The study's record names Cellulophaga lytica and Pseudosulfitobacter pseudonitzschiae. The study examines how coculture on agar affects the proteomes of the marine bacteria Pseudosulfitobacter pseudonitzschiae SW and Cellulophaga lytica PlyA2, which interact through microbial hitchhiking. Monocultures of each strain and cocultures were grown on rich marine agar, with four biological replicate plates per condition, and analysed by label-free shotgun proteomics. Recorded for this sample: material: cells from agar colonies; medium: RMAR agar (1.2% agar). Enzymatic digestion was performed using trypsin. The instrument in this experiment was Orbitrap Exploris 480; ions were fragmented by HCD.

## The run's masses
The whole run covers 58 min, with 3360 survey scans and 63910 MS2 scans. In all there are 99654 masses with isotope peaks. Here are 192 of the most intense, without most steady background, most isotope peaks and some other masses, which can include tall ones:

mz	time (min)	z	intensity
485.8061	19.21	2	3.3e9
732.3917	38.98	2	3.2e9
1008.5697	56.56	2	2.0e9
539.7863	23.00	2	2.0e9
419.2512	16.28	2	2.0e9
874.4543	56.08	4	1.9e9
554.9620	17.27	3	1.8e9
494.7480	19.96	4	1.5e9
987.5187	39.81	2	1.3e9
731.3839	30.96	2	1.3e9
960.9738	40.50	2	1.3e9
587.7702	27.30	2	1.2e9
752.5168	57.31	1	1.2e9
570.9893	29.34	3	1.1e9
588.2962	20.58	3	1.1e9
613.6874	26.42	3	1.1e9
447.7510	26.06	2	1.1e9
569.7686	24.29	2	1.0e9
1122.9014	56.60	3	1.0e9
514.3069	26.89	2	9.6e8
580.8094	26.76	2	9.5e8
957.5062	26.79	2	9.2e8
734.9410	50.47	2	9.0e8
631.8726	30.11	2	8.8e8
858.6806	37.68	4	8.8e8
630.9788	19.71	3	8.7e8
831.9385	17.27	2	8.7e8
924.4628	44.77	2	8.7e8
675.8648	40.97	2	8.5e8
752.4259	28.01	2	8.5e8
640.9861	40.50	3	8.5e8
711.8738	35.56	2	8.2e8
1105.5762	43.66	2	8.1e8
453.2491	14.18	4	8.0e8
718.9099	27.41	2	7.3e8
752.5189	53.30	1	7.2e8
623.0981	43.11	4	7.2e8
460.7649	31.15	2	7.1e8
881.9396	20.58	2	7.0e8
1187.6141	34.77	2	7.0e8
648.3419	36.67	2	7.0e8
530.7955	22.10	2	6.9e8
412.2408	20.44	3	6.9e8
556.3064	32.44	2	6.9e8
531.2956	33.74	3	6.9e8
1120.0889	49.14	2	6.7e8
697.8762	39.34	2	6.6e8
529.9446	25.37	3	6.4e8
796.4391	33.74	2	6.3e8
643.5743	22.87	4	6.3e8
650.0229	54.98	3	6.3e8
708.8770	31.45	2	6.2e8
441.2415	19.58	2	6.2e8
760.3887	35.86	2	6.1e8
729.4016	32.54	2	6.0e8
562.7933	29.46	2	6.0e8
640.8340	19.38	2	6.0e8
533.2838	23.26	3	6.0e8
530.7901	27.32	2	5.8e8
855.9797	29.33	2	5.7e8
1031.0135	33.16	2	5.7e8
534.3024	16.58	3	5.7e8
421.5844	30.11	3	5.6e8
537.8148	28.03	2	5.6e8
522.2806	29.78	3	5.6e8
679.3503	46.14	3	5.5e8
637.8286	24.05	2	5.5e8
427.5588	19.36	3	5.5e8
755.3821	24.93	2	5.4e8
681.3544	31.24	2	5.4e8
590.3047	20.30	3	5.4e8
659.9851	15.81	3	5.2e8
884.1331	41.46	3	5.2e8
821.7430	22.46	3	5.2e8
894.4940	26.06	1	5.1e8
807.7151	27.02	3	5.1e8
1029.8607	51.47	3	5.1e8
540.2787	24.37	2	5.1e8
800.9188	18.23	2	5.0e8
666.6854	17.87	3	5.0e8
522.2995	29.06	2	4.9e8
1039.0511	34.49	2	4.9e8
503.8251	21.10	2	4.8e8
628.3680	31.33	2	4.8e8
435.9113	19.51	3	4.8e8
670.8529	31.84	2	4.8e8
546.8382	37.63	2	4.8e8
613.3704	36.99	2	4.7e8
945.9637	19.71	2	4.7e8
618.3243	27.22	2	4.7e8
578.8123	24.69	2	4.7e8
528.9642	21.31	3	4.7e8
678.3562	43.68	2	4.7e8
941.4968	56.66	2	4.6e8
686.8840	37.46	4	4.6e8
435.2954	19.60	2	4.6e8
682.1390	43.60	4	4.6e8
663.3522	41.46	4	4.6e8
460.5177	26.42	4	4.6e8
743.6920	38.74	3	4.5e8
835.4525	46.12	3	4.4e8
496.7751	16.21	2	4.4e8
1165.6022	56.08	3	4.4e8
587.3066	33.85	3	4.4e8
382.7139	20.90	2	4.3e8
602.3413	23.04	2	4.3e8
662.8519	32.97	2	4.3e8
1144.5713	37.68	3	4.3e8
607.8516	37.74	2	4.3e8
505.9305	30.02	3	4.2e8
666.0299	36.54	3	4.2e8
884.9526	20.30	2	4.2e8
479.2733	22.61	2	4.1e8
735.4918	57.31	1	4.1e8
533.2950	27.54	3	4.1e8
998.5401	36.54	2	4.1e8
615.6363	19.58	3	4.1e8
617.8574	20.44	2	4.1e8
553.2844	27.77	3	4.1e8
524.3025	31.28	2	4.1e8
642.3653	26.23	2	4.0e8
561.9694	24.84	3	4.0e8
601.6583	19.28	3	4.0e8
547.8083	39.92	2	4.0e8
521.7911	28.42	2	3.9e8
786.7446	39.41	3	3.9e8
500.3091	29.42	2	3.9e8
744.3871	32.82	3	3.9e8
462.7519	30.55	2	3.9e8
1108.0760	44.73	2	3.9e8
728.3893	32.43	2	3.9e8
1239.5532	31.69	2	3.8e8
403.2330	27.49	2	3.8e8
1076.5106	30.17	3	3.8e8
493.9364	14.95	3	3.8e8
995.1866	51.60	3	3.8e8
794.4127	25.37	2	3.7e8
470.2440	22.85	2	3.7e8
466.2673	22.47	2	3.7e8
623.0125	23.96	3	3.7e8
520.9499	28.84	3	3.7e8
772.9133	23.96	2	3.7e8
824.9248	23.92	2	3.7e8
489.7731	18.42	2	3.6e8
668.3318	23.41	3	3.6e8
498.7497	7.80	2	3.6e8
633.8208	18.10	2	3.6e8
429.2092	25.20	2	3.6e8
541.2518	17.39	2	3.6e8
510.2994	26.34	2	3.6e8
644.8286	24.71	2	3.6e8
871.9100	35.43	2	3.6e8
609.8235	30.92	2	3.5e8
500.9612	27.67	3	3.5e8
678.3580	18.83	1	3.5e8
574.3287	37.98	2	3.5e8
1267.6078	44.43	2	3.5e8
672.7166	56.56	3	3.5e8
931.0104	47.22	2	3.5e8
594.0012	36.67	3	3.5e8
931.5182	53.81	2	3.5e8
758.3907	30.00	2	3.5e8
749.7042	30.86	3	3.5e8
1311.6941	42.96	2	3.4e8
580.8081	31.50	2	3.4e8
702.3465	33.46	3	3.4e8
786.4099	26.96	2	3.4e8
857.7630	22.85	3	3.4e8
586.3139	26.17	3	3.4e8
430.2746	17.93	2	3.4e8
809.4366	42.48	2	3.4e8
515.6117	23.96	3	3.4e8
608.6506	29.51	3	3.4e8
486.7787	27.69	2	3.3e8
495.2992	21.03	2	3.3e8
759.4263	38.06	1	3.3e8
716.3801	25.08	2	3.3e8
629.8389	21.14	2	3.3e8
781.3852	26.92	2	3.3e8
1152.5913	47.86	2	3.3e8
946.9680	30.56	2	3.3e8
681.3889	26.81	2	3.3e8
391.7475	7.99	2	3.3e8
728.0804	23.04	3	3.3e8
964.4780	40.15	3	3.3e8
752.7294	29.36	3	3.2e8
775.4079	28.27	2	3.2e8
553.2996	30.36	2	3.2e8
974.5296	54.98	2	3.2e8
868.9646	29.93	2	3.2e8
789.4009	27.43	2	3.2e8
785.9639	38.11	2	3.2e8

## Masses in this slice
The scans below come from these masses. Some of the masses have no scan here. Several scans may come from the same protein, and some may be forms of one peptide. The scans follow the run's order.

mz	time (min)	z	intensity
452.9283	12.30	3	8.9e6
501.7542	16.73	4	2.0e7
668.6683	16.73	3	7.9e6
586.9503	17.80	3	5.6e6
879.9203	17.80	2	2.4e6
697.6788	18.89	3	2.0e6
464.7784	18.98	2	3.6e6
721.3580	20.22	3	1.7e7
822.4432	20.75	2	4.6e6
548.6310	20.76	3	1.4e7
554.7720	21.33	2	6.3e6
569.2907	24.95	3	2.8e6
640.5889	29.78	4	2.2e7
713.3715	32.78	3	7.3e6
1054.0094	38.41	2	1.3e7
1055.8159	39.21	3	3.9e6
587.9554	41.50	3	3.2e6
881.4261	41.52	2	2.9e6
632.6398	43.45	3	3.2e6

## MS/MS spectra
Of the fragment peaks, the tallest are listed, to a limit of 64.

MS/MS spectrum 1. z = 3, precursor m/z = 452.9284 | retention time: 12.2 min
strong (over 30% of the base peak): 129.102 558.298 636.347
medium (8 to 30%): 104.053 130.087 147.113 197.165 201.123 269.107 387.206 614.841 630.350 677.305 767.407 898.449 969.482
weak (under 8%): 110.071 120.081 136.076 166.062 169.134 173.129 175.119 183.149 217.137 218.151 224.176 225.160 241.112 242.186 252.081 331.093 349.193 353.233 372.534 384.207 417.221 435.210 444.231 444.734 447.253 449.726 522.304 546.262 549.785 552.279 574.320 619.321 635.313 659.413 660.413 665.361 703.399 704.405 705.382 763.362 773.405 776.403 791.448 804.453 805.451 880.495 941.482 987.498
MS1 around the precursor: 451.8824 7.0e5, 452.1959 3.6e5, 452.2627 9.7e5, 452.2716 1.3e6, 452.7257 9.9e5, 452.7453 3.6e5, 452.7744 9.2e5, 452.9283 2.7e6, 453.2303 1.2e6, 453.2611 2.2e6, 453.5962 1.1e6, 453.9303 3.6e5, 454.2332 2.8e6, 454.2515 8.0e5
Fragment ions:
m/z 147.113: y1
m/z 218.151: y2
m/z 349.193: y3
m/z 763.362: y7
m/z 558.298: y10++
m/z 372.534: y10+++
m/z 614.841: y11++
m/z 242.186: b2
m/z 129.102: y1-H2O
m/z 130.087: y1-NH3
m/z 201.123: y2-NH3
m/z 549.785: y10-NH3++
m/z 224.176: b2-H2O
m/z 225.160: b2-NH3
m/z 447.253: p-NH3+++
m/z 353.233: internal PVR
m/z 104.053: imm. M
Interpretation: KLPVRPTTDMAK [very high]

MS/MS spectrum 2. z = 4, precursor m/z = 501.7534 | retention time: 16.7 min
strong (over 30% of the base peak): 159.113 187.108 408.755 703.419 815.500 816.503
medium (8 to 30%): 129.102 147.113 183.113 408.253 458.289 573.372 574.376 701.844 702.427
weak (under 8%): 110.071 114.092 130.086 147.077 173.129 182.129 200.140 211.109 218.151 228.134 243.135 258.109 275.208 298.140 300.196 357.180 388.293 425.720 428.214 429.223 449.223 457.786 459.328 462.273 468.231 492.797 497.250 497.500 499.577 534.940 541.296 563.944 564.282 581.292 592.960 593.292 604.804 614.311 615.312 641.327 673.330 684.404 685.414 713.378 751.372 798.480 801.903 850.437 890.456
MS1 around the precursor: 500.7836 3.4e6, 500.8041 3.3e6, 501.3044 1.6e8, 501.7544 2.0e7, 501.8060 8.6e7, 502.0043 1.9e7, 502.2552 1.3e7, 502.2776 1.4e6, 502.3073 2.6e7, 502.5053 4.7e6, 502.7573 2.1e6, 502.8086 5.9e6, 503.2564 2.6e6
Fragment ions:
m/z 147.113: y1
m/z 218.151: y2
m/z 183.113: y3++
m/z 462.273: y4
m/z 713.378: y6
m/z 850.437: y7
m/z 425.720: y7++
m/z 604.804: y10++
m/z 673.330: y11++
m/z 449.223: y11+++
m/z 701.844: y12++
m/z 468.231: y12+++
m/z 751.372: y13++
m/z 801.903: y14++
m/z 534.940: y14+++
m/z 563.944: y15+++
m/z 592.960: y16+++
m/z 228.134: b2
m/z 129.102: y1-H2O
m/z 130.086: y1-NH3
m/z 211.109: b2-NH3
m/z 298.140: b3-NH3
m/z 641.327: b7-H2O
m/z 200.140: a2
m/z 497.250: p-H2O++++
m/z 497.500: p-NH3++++
m/z 110.071: imm. H
m/z 593.292: y16+++ isotope
Interpretation: QVSSTVGHNLMHNHPFAK [very high]
Further peaks fit a co-eluting peptide: SVIENALKK, 2+, precursor 501.30. Ions: b2 187.108, y2 275.208, y3 388.293, y4 459.328, y5 573.372, b6 614.311, y7 815.500

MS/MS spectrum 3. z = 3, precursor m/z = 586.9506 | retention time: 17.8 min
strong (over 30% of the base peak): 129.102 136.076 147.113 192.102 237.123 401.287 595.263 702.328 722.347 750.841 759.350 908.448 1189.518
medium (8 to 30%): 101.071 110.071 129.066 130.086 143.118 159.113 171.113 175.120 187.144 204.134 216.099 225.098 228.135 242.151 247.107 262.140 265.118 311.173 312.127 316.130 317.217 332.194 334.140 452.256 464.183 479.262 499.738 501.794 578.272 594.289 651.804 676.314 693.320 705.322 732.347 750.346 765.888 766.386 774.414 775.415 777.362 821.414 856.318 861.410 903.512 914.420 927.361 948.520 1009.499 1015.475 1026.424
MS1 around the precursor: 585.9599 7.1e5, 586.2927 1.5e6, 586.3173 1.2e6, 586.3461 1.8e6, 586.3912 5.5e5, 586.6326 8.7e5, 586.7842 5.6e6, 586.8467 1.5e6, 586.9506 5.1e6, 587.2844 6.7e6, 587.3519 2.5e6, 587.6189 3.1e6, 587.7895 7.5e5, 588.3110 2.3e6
Fragment ions:
m/z 147.113: y1
m/z 262.140: y2
m/z 676.314: y6
m/z 777.362: y7
m/z 914.420: y8
m/z 1015.475: y9
m/z 1189.518: y10
m/z 595.263: y10++
m/z 651.804: y11++
m/z 702.328: y12++
m/z 759.350: y13++
m/z 129.066: b2
m/z 242.151: b3
m/z 129.102: y1-H2O
m/z 130.086: y1-NH3
m/z 693.320: y12-H2O++
m/z 750.346: y13-H2O++
m/z 750.841: y13-NH3++
m/z 101.071: a2
m/z 110.071: imm. H
Interpretation: AGLNTIC[+71.0371]THTGEVEDK [high]
Further peaks fit a co-eluting peptide: YTSVQDFQGK, 2+, precursor 586.78. Ions: y2 204.134, b2 265.118, y3 332.194, y4 479.262, y5 594.289, y6 722.347, y7 821.414, y8 908.448, y9 1009.499

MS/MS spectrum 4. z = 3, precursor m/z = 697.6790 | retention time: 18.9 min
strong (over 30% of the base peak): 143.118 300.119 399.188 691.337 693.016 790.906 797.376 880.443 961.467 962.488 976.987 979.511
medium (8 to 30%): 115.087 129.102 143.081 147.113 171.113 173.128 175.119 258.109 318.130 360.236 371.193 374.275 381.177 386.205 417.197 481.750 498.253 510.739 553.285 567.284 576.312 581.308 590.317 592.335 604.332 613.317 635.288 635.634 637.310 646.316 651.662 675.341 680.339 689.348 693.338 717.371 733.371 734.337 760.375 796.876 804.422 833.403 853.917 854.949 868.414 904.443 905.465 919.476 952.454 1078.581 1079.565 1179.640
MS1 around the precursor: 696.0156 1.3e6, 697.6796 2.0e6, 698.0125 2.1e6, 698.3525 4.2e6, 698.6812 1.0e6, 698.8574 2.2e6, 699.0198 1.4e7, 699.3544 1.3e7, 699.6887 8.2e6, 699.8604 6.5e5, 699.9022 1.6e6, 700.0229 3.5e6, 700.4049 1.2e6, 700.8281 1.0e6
Fragment ions:
m/z 147.113: y1
m/z 796.876: y13++
m/z 171.113: b2
m/z 386.205: b4
m/z 129.102: y1-H2O
m/z 952.454: y16-NH3++
m/z 143.118: a2
Interpretation: GLNTIC[+71.0371]THTGEVEDKQFK [very low]

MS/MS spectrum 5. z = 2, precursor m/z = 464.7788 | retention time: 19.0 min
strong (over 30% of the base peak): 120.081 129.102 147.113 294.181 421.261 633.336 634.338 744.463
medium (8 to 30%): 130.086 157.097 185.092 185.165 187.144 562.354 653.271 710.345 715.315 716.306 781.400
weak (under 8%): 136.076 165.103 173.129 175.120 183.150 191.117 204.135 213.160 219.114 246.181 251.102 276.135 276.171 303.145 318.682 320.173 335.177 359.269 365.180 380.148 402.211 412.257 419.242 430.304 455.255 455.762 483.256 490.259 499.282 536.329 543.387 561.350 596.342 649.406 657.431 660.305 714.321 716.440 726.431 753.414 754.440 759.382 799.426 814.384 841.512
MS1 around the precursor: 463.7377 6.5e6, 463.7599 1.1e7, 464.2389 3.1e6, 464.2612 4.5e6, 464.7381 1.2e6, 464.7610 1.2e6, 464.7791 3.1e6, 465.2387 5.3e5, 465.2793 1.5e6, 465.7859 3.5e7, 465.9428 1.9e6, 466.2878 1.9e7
Fragment ions:
m/z 147.113: y1
m/z 246.181: y2
m/z 359.269: y3
m/z 430.304: y4
m/z 543.387: y5
m/z 657.431: y6
m/z 744.463: y7
m/z 841.512: y8
m/z 421.261: y8++
m/z 185.092: b2
m/z 129.102: y1-H2O
m/z 130.086: y1-NH3
m/z 412.257: y8-H2O++
m/z 157.097: a2
m/z 483.256: internal PSNIA
m/z 596.342: internal PSNIAL
Interpretation: SPSNIALVK [very high]

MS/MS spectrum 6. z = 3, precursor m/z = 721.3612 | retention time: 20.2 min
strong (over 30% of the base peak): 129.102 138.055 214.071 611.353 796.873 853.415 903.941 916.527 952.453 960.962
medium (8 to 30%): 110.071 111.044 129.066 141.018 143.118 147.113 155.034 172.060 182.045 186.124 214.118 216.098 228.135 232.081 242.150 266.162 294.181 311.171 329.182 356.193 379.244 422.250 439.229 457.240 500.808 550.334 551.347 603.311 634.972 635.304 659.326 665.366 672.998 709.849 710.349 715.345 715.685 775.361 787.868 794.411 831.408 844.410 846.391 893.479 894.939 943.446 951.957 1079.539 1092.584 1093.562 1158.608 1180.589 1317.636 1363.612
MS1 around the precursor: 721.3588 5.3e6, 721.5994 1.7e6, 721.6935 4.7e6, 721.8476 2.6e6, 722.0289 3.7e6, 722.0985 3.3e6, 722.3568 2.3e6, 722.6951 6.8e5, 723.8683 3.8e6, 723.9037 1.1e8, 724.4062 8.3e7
Relative to scan 3, this peptide measures about 403.23 Da heavier. Recurring here: scan 3's b2, b3 and y1. Moved by the same mass, divided by the ion's charge: scan 3's y2 to 665.366 (y5 here), y6 to 1079.539 (y9 here), y7 to 1180.589 (y10 here), y8 to 1317.636 (y11 here), y10++ to 796.873 (y13++ here).
Fragment ions:
m/z 147.113: y1
m/z 294.181: y2
m/z 550.334: y4
m/z 665.366: y5
m/z 794.411: y6
m/z 893.479: y7
m/z 1079.539: y9
m/z 1180.589: y10
m/z 1317.636: y11
m/z 659.326: y11++
m/z 709.849: y12++
m/z 796.873: y13++
m/z 853.415: y14++
m/z 903.941: y15++
m/z 960.962: y16++
m/z 129.066: b2
m/z 242.150: b3
m/z 356.193: b4
m/z 457.240: b5
m/z 635.304: b12++
m/z 129.102: y1-H2O
m/z 787.868: y13-H2O++
m/z 844.410: y14-H2O++
m/z 894.939: y15-H2O++
m/z 951.957: y16-H2O++
m/z 952.453: y16-NH3++
m/z 439.229: b5-H2O
m/z 715.685: p-NH3+++
m/z 216.098: internal NT
m/z 228.135: internal LN
m/z 311.171: internal LNT-H2O
m/z 329.182: internal LNT
m/z 110.071: imm. H
m/z 710.349: y12++ isotope
Interpretation: AGLNTIC[+71.0371]THTGEVEDKQFK [high]

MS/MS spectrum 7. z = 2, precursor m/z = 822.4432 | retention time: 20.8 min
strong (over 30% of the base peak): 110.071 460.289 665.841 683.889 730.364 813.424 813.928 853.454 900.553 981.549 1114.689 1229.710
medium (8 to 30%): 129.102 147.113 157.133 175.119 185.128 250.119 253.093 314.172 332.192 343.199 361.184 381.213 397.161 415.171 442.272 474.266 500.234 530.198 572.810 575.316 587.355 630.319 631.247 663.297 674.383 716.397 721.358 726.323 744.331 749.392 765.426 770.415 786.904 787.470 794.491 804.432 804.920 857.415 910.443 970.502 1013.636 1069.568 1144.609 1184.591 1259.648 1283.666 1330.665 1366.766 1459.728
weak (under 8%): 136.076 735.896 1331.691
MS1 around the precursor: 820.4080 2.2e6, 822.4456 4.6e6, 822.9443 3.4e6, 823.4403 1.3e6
Fragment ions:
m/z 147.113: y1
m/z 332.192: y3
m/z 460.289: y4
m/z 575.316: y5
m/z 674.383: y6
m/z 787.470: y7
m/z 900.553: y8
m/z 1013.636: y9
m/z 1114.689: y10
m/z 1229.710: y11
m/z 1366.766: y12
m/z 683.889: y12++
m/z 765.426: y13++
m/z 415.171: b3
m/z 530.198: b4
m/z 631.247: b5
m/z 744.331: b6
m/z 857.415: b7
m/z 970.502: b8
m/z 1069.568: b9
m/z 1184.591: b10
m/z 749.392: b13++
m/z 129.102: y1-H2O
m/z 397.161: b3-H2O
m/z 726.323: b6-H2O
m/z 250.119: a2
m/z 813.928: p-NH3++
m/z 253.093: internal HD
m/z 343.199: internal VDK
m/z 110.071: imm. H
m/z 136.076: imm. Y
Interpretation: NYHDTILLVDKGQK [very high]
Further peaks fit a co-eluting peptide: ALEADYKHELIGER, 2+, precursor 822.42. Ions: y1 175.119, b2 185.128, b3 314.172, y3 361.184, y4 474.266, b5 500.234, y5 587.355, b6 663.297, y6 716.397, y7 853.454, y8 981.549, y9 1144.609, b11 1283.666, y12 1459.728

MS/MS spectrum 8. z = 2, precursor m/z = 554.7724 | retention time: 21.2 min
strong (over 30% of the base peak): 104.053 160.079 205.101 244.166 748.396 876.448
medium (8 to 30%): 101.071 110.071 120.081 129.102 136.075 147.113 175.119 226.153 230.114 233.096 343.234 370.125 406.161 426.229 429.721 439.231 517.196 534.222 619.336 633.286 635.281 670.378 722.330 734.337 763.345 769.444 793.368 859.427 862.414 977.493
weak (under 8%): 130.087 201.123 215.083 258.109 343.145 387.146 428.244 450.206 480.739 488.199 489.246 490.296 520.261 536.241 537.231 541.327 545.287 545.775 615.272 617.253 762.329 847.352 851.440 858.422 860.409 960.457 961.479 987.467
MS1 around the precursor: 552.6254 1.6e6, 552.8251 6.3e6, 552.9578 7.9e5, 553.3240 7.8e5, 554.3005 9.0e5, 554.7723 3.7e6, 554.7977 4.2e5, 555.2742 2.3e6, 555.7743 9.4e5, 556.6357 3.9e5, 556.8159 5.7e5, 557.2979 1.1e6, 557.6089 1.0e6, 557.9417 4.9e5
Fragment ions:
m/z 147.113: y1
m/z 244.166: y2
m/z 343.234: y3
m/z 490.296: y4
m/z 748.396: y6
m/z 876.448: y7
m/z 977.493: y8
m/z 489.246: y8++
m/z 233.096: b2
m/z 129.102: y1-H2O
m/z 130.087: y1-NH3
m/z 226.153: y2-H2O
m/z 859.427: y7-NH3
m/z 429.721: y7-H2O++
m/z 960.457: y8-NH3
m/z 480.739: y8-NH3++
m/z 215.083: b2-H2O
m/z 343.145: b3-H2O
m/z 205.101: a2
m/z 230.114: internal TQ
m/z 258.109: internal QE
m/z 406.161: internal EEF
m/z 488.199: internal TQEE
m/z 534.222: internal QEEF
m/z 101.071: imm. Q
m/z 104.053: imm. M
m/z 120.081: imm. F
Interpretation: MTQEEFVPK [very high]

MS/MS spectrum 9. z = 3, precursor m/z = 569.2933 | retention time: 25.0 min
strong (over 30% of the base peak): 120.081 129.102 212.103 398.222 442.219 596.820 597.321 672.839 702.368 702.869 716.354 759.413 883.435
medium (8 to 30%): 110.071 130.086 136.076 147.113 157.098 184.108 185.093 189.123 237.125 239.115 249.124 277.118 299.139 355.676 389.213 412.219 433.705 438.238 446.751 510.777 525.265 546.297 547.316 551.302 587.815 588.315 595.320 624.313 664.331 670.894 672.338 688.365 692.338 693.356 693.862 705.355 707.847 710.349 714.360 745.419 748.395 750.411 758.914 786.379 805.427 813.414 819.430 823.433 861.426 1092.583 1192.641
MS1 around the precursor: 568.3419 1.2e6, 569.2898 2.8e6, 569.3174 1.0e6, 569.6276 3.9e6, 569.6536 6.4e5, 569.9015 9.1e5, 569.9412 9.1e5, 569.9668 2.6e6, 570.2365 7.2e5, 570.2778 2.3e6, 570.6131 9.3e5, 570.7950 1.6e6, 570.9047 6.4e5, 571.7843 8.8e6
Fragment ions:
m/z 147.113: y1
m/z 438.238: y3
m/z 525.265: y4
m/z 672.338: y5
m/z 786.379: y6
m/z 883.435: y7
m/z 442.219: y7++
m/z 239.115: b2
m/z 184.108: b3++
m/z 595.320: b5
m/z 710.349: b6
m/z 355.676: b6++
m/z 823.433: b7
m/z 412.219: b7++
m/z 716.354: b12++
m/z 129.102: y1-H2O
m/z 130.086: y1-NH3
m/z 433.705: y7-NH3++
m/z 692.338: b6-H2O
m/z 805.427: b7-H2O
m/z 110.071: imm. H
m/z 120.081: imm. F
m/z 136.076: imm. Y
Interpretation: HTKLDDLPNFSYQK [very high]

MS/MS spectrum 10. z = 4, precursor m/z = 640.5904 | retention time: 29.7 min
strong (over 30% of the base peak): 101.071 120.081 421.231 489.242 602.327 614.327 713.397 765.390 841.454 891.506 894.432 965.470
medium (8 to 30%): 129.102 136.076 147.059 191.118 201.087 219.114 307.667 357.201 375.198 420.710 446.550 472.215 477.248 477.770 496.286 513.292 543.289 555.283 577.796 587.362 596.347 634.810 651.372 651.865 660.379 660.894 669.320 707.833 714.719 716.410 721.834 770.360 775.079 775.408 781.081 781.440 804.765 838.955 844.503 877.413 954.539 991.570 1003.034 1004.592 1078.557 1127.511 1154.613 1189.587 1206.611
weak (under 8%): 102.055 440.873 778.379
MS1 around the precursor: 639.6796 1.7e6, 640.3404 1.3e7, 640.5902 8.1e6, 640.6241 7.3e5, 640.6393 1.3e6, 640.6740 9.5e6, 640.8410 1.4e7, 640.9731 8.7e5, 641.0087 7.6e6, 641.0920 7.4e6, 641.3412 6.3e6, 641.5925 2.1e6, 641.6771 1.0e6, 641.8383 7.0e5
Fragment ions:
m/z 587.362: y5
m/z 716.410: y6
m/z 844.503: y7
m/z 991.570: y8
m/z 496.286: y8++
m/z 596.347: y10++
m/z 660.379: y11++
m/z 781.440: y13++
m/z 838.955: y14++
m/z 1003.034: y17++
m/z 714.719: y18+++
m/z 781.081: y20+++
m/z 804.765: y21+++
m/z 219.114: b2
m/z 770.360: b7
m/z 1127.511: b10
m/z 651.372: y11-H2O++
m/z 651.865: y11-NH3++
m/z 191.118: a2
m/z 101.071: imm. Q
m/z 102.055: imm. E
m/z 120.081: imm. F
Interpretation: FAQAHTNLDELQTVFKEGNLKR [very high]
Further peaks fit a co-eluting peptide: KGAATNAVQIAEYLNNNK, 3+, precursor 640.34. Ions: y3 375.198, y4 489.242, b6 543.289, y5 602.327, b7 614.327, b8 713.397, y6 765.390, b9 841.454, y7 894.432, b10 954.539, y8 965.470, y9 1078.557, b12 1154.613, y10 1206.611

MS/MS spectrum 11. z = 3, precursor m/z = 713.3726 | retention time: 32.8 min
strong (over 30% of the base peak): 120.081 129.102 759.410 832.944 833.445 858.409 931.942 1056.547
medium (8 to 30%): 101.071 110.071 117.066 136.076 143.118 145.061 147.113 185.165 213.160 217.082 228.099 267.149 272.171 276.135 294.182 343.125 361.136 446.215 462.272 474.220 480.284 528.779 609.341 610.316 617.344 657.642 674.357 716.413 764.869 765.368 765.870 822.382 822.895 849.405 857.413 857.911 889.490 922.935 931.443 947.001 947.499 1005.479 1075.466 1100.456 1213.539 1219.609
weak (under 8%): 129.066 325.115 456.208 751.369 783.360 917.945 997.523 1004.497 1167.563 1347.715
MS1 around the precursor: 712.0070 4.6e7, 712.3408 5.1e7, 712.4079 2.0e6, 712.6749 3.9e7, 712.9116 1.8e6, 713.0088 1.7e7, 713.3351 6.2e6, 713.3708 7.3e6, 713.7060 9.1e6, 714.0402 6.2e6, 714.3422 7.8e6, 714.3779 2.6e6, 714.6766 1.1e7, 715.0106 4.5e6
Fragment ions:
m/z 147.113: y1
m/z 294.182: y2
m/z 480.284: y4
m/z 617.344: y5
m/z 716.413: y6
m/z 1056.547: y9
m/z 528.779: y9++
m/z 1219.609: y10
m/z 610.316: y10++
m/z 1347.715: y11
m/z 674.357: y11++
m/z 759.410: y13++
m/z 832.944: y14++
m/z 889.490: y15++
m/z 947.001: y16++
m/z 997.523: y17++
m/z 145.061: b2
m/z 361.136: b4
m/z 474.220: b5
m/z 129.102: y1-H2O
m/z 462.272: y4-H2O
m/z 228.099: b3-H2O
m/z 343.125: b4-H2O
m/z 456.208: b5-H2O
m/z 117.066: a2
m/z 217.082: internal TD
m/z 110.071: imm. H
m/z 120.081: imm. F
m/z 136.076: imm. Y
m/z 833.445: y14++ isotope
m/z 947.499: y16++ isotope
Interpretation: GSTDLFGIKYPNEVHSVFK [very high]

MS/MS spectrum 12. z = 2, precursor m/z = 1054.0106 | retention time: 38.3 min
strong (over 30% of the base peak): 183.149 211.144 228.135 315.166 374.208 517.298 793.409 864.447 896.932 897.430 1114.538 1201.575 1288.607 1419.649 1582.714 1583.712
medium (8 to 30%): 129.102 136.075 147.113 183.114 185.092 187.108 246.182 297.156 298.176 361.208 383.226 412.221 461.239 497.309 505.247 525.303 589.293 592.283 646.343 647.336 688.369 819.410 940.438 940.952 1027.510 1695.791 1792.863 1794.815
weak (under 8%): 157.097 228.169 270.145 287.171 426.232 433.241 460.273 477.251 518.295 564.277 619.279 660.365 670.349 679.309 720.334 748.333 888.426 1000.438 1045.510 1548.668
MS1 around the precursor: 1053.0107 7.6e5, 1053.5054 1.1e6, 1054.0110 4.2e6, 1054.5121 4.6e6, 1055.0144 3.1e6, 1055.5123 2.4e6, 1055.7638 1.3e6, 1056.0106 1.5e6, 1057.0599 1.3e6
Fragment ions:
m/z 147.113: y1
m/z 246.182: y2
m/z 361.208: y3
m/z 460.273: y4
m/z 517.298: y5
m/z 646.343: y6
m/z 793.409: y7
m/z 864.447: y8
m/z 1027.510: y9
m/z 1114.538: y10
m/z 1201.575: y11
m/z 1288.607: y12
m/z 1419.649: y13
m/z 1582.714: y14
m/z 1695.791: y15
m/z 1792.863: y16
m/z 896.932: y16++
m/z 940.438: y17++
m/z 228.135: b3
m/z 315.166: b4
m/z 412.221: b5
m/z 525.303: b6
m/z 688.369: b7
m/z 819.410: b8
m/z 129.102: y1-H2O
m/z 228.169: y2-H2O
m/z 592.283: y11-H2O++
m/z 297.156: b4-H2O
m/z 670.349: b7-H2O
m/z 888.426: b9-H2O
m/z 287.171: a4
m/z 497.309: a6
m/z 157.097: internal GV
m/z 183.149: internal PL-CO
m/z 185.092: internal SP
m/z 187.108: internal VS
m/z 211.144: internal PL
m/z 298.176: internal SPL
m/z 374.208: internal PLY
m/z 461.239: internal SPLY
m/z 505.247: internal PLYM
m/z 679.309: internal PLYMSS
m/z 136.075: imm. Y
m/z 897.430: y16++ isotope
m/z 1583.712: y14 isotope
Interpretation: GAVSPLYMSSSYAFEGVDVK [very high]

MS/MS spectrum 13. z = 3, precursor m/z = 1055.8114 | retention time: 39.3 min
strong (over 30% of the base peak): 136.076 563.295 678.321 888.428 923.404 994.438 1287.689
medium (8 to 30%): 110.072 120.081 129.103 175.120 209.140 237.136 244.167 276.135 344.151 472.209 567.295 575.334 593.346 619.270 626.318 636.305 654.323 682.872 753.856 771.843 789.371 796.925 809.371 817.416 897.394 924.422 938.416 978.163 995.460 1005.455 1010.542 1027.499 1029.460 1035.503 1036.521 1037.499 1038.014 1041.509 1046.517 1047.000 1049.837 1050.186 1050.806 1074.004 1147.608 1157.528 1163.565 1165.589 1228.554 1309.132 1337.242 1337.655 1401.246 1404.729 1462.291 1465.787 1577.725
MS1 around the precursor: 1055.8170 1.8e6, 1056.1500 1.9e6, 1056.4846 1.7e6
Fragment ions: none made
Interpretation: unassigned

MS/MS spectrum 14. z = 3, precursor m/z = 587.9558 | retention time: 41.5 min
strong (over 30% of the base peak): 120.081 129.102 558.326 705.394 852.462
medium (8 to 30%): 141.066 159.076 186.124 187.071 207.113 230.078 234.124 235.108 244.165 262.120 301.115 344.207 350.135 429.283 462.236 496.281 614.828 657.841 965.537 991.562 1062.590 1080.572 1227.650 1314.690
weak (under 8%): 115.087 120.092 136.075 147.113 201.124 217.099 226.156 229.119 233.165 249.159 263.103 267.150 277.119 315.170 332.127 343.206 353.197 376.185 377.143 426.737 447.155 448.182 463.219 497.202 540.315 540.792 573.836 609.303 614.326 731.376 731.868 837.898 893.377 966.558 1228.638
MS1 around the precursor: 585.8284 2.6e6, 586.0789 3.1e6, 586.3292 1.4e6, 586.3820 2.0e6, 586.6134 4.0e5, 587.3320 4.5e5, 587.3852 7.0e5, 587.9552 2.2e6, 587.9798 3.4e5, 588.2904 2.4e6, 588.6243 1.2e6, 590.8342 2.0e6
Fragment ions:
m/z 147.113: y1
m/z 244.165: y2
m/z 429.283: y4
m/z 558.326: y5
m/z 705.394: y6
m/z 353.197: y6++
m/z 852.462: y7
m/z 426.737: y7++
m/z 1080.572: y9
m/z 540.792: y9++
m/z 1227.650: y10
m/z 614.326: y10++
m/z 657.841: y11++
m/z 731.376: y12++
m/z 187.071: b2
m/z 301.115: b3
m/z 448.182: b4
m/z 129.102: y1-H2O
m/z 226.156: y2-H2O
m/z 540.315: y5-H2O
m/z 893.377: b8-NH3
m/z 159.076: a2
m/z 186.124: internal GK
m/z 201.124: internal DL-CO
m/z 207.113: internal FS-CO
m/z 217.099: internal FS-H2O
m/z 229.119: internal DL
m/z 230.078: internal DN
m/z 234.124: internal NF-CO
m/z 235.108: internal FS
m/z 262.120: internal NF
m/z 263.103: internal FD
m/z 277.119: internal FE
m/z 332.127: internal SFD-H2O
m/z 350.135: internal SFD
m/z 376.185: internal FDL
m/z 462.236: internal FEGK
m/z 463.219: internal SFDL
m/z 497.202: internal FSFD
m/z 120.081: imm. F
m/z 614.828: y10++ isotope
Interpretation: ADNFSFDLFFEGKPK [very high]

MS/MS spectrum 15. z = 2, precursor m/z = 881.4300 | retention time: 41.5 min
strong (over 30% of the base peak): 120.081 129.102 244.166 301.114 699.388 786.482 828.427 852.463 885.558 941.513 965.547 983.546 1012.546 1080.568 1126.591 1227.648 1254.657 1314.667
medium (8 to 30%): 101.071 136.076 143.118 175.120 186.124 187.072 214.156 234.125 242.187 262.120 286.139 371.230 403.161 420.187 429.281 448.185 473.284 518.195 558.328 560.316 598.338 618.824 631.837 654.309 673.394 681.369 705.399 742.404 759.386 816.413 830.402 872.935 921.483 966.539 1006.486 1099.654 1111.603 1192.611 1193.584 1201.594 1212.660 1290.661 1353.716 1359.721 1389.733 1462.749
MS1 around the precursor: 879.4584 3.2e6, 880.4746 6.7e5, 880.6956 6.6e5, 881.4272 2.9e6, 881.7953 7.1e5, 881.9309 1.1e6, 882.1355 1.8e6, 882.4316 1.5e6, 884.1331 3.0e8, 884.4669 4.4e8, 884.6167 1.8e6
The same neutral mass as scan 14, at another charge and at about the same time. The peaks in common include scan 14's b4, y2, y4, y5, y6, y7, y9 and y10.
Fragment ions:
m/z 244.166: y2
m/z 429.281: y4
m/z 558.328: y5
m/z 705.399: y6
m/z 852.463: y7
m/z 965.547: y8
m/z 1080.568: y9
m/z 1227.648: y10
m/z 1314.667: y11
m/z 187.072: b2
m/z 301.114: b3
m/z 448.185: b4
m/z 129.102: y1-H2O
m/z 518.195: b5-NH3
m/z 420.187: a4
m/z 120.081: imm. F
Interpretation: ADNFSFDLFFEGKPK [very high]
Further peaks fit a co-eluting peptide: LKELEEKEGYAVQNALETYFLR, 3+, precursor 881.80. Ions: y1 175.120, b2 242.187, b3 371.230, y4 598.338, y5 699.388, b6 742.404, y6 828.427, y7 941.513, y8 1012.546, y9 1126.591, y10 1254.657, b11 1290.661, y11 1353.716, b12 1389.733

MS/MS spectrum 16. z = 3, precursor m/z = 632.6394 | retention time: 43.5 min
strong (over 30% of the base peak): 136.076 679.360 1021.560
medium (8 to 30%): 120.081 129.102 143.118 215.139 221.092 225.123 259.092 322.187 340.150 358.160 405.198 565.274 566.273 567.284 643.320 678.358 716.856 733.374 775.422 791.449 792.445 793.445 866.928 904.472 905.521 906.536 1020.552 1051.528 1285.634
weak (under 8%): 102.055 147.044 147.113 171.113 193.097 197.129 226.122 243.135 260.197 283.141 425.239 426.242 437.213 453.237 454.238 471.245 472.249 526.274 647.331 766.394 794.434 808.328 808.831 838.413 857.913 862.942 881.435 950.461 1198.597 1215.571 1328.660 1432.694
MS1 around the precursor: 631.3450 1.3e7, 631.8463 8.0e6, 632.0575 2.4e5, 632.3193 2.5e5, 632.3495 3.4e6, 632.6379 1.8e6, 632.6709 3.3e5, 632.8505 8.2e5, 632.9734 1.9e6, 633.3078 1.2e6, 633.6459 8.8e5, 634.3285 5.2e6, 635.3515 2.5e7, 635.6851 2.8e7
Fragment ions:
m/z 405.198: y3
m/z 647.331: y5
m/z 775.422: y6
m/z 904.472: y7
m/z 1051.528: y8
m/z 526.274: y8++
m/z 1198.597: y9
m/z 1285.634: y10
m/z 643.320: y10++
m/z 1432.694: y11
m/z 716.856: y11++
m/z 766.394: y12++
m/z 838.413: y14++
m/z 866.928: y15++
m/z 221.092: b2
m/z 259.092: y2-H2O
m/z 857.913: y15-H2O++
m/z 193.097: a2
m/z 102.055: imm. E
m/z 120.081: imm. F
m/z 136.076: imm. Y
Interpretation: YGGSVFSFFEKEIKEE [very high]
Further peaks fit a co-eluting peptide: ELDLLLQDFR, 2+, precursor 631.34. Ions: b2 243.135, y2 322.187, b3 358.160, y3 437.213, b4 471.245, y4 565.274, y5 678.358

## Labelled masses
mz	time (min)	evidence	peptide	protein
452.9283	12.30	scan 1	KLPVRPTTDMAK	Methyltransferase (F0RIP6)
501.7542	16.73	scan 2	QVSSTVGHNLMHNHPFAK	diphosphomevalonate decarboxylase (F0RCY4)
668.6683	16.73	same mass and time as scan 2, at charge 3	QVSSTVGHNLMHNHPFAK	diphosphomevalonate decarboxylase (F0RCY4)
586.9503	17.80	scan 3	AGLNTIC[+71.0371]THTGEVEDK	Cys/Met metabolism pyridoxal-phosphate-dependent protein (F0RE07)
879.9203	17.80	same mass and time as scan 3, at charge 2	AGLNTIC[+71.0371]THTGEVEDK	Cys/Met metabolism pyridoxal-phosphate-dependent protein (F0RE07)
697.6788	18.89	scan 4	GLNTIC[+71.0371]THTGEVEDKQFK (only a guess)	Cys/Met metabolism pyridoxal-phosphate-dependent protein (F0RE07), if the peptide is right
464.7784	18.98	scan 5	SPSNIALVK	diphosphomevalonate decarboxylase (F0RCY4)
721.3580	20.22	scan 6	AGLNTIC[+71.0371]THTGEVEDKQFK	Cys/Met metabolism pyridoxal-phosphate-dependent protein (F0RE07)
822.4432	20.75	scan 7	NYHDTILLVDKGQK	diphosphomevalonate decarboxylase (F0RCY4)
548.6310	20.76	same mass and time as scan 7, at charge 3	NYHDTILLVDKGQK	diphosphomevalonate decarboxylase (F0RCY4)
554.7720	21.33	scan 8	MTQEEFVPK	diphosphomevalonate decarboxylase (F0RCY4)
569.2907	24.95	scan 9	HTKLDDLPNFSYQK	Methyltransferase (F0RIP6)
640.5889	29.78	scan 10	FAQAHTNLDELQTVFKEGNLKR	diphosphomevalonate decarboxylase (F0RCY4)
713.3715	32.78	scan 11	GSTDLFGIKYPNEVHSVFK	diphosphomevalonate decarboxylase (F0RCY4)
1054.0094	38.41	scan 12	GAVSPLYMSSSYAFEGVDVK	Cys/Met metabolism pyridoxal-phosphate-dependent protein (F0RE07)
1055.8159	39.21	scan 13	unlabelled	-
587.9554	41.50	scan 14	ADNFSFDLFFEGKPK	diphosphomevalonate decarboxylase (F0RCY4)
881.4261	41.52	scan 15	ADNFSFDLFFEGKPK	diphosphomevalonate decarboxylase (F0RCY4)
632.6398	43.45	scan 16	YGGSVFSFFEKEIKEE	Methyltransferase (F0RIP6)

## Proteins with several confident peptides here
- Scans 1, 9 and 16: 3 peptides of Methyltransferase (Celly_2573, F0RIP6). These scans cover residues 18-29, 153-166 and 168-183 of its 183 residues.
- Scans 2, 5, 7, 8, 10, 11, 14 and 15: 7 peptides of diphosphomevalonate decarboxylase (Celly_0839, F0RCY4). These scans cover residues 1-9, 24-32, 69-83, 187-237 and 240-261 of its 360 residues.
- Scans 3, 6 and 12: 3 peptides of Cys/Met metabolism pyridoxal-phosphate-dependent protein (Celly_3145, F0RE07). These scans cover residues 6-44 of its 383 residues. Scan 4 may belong here too.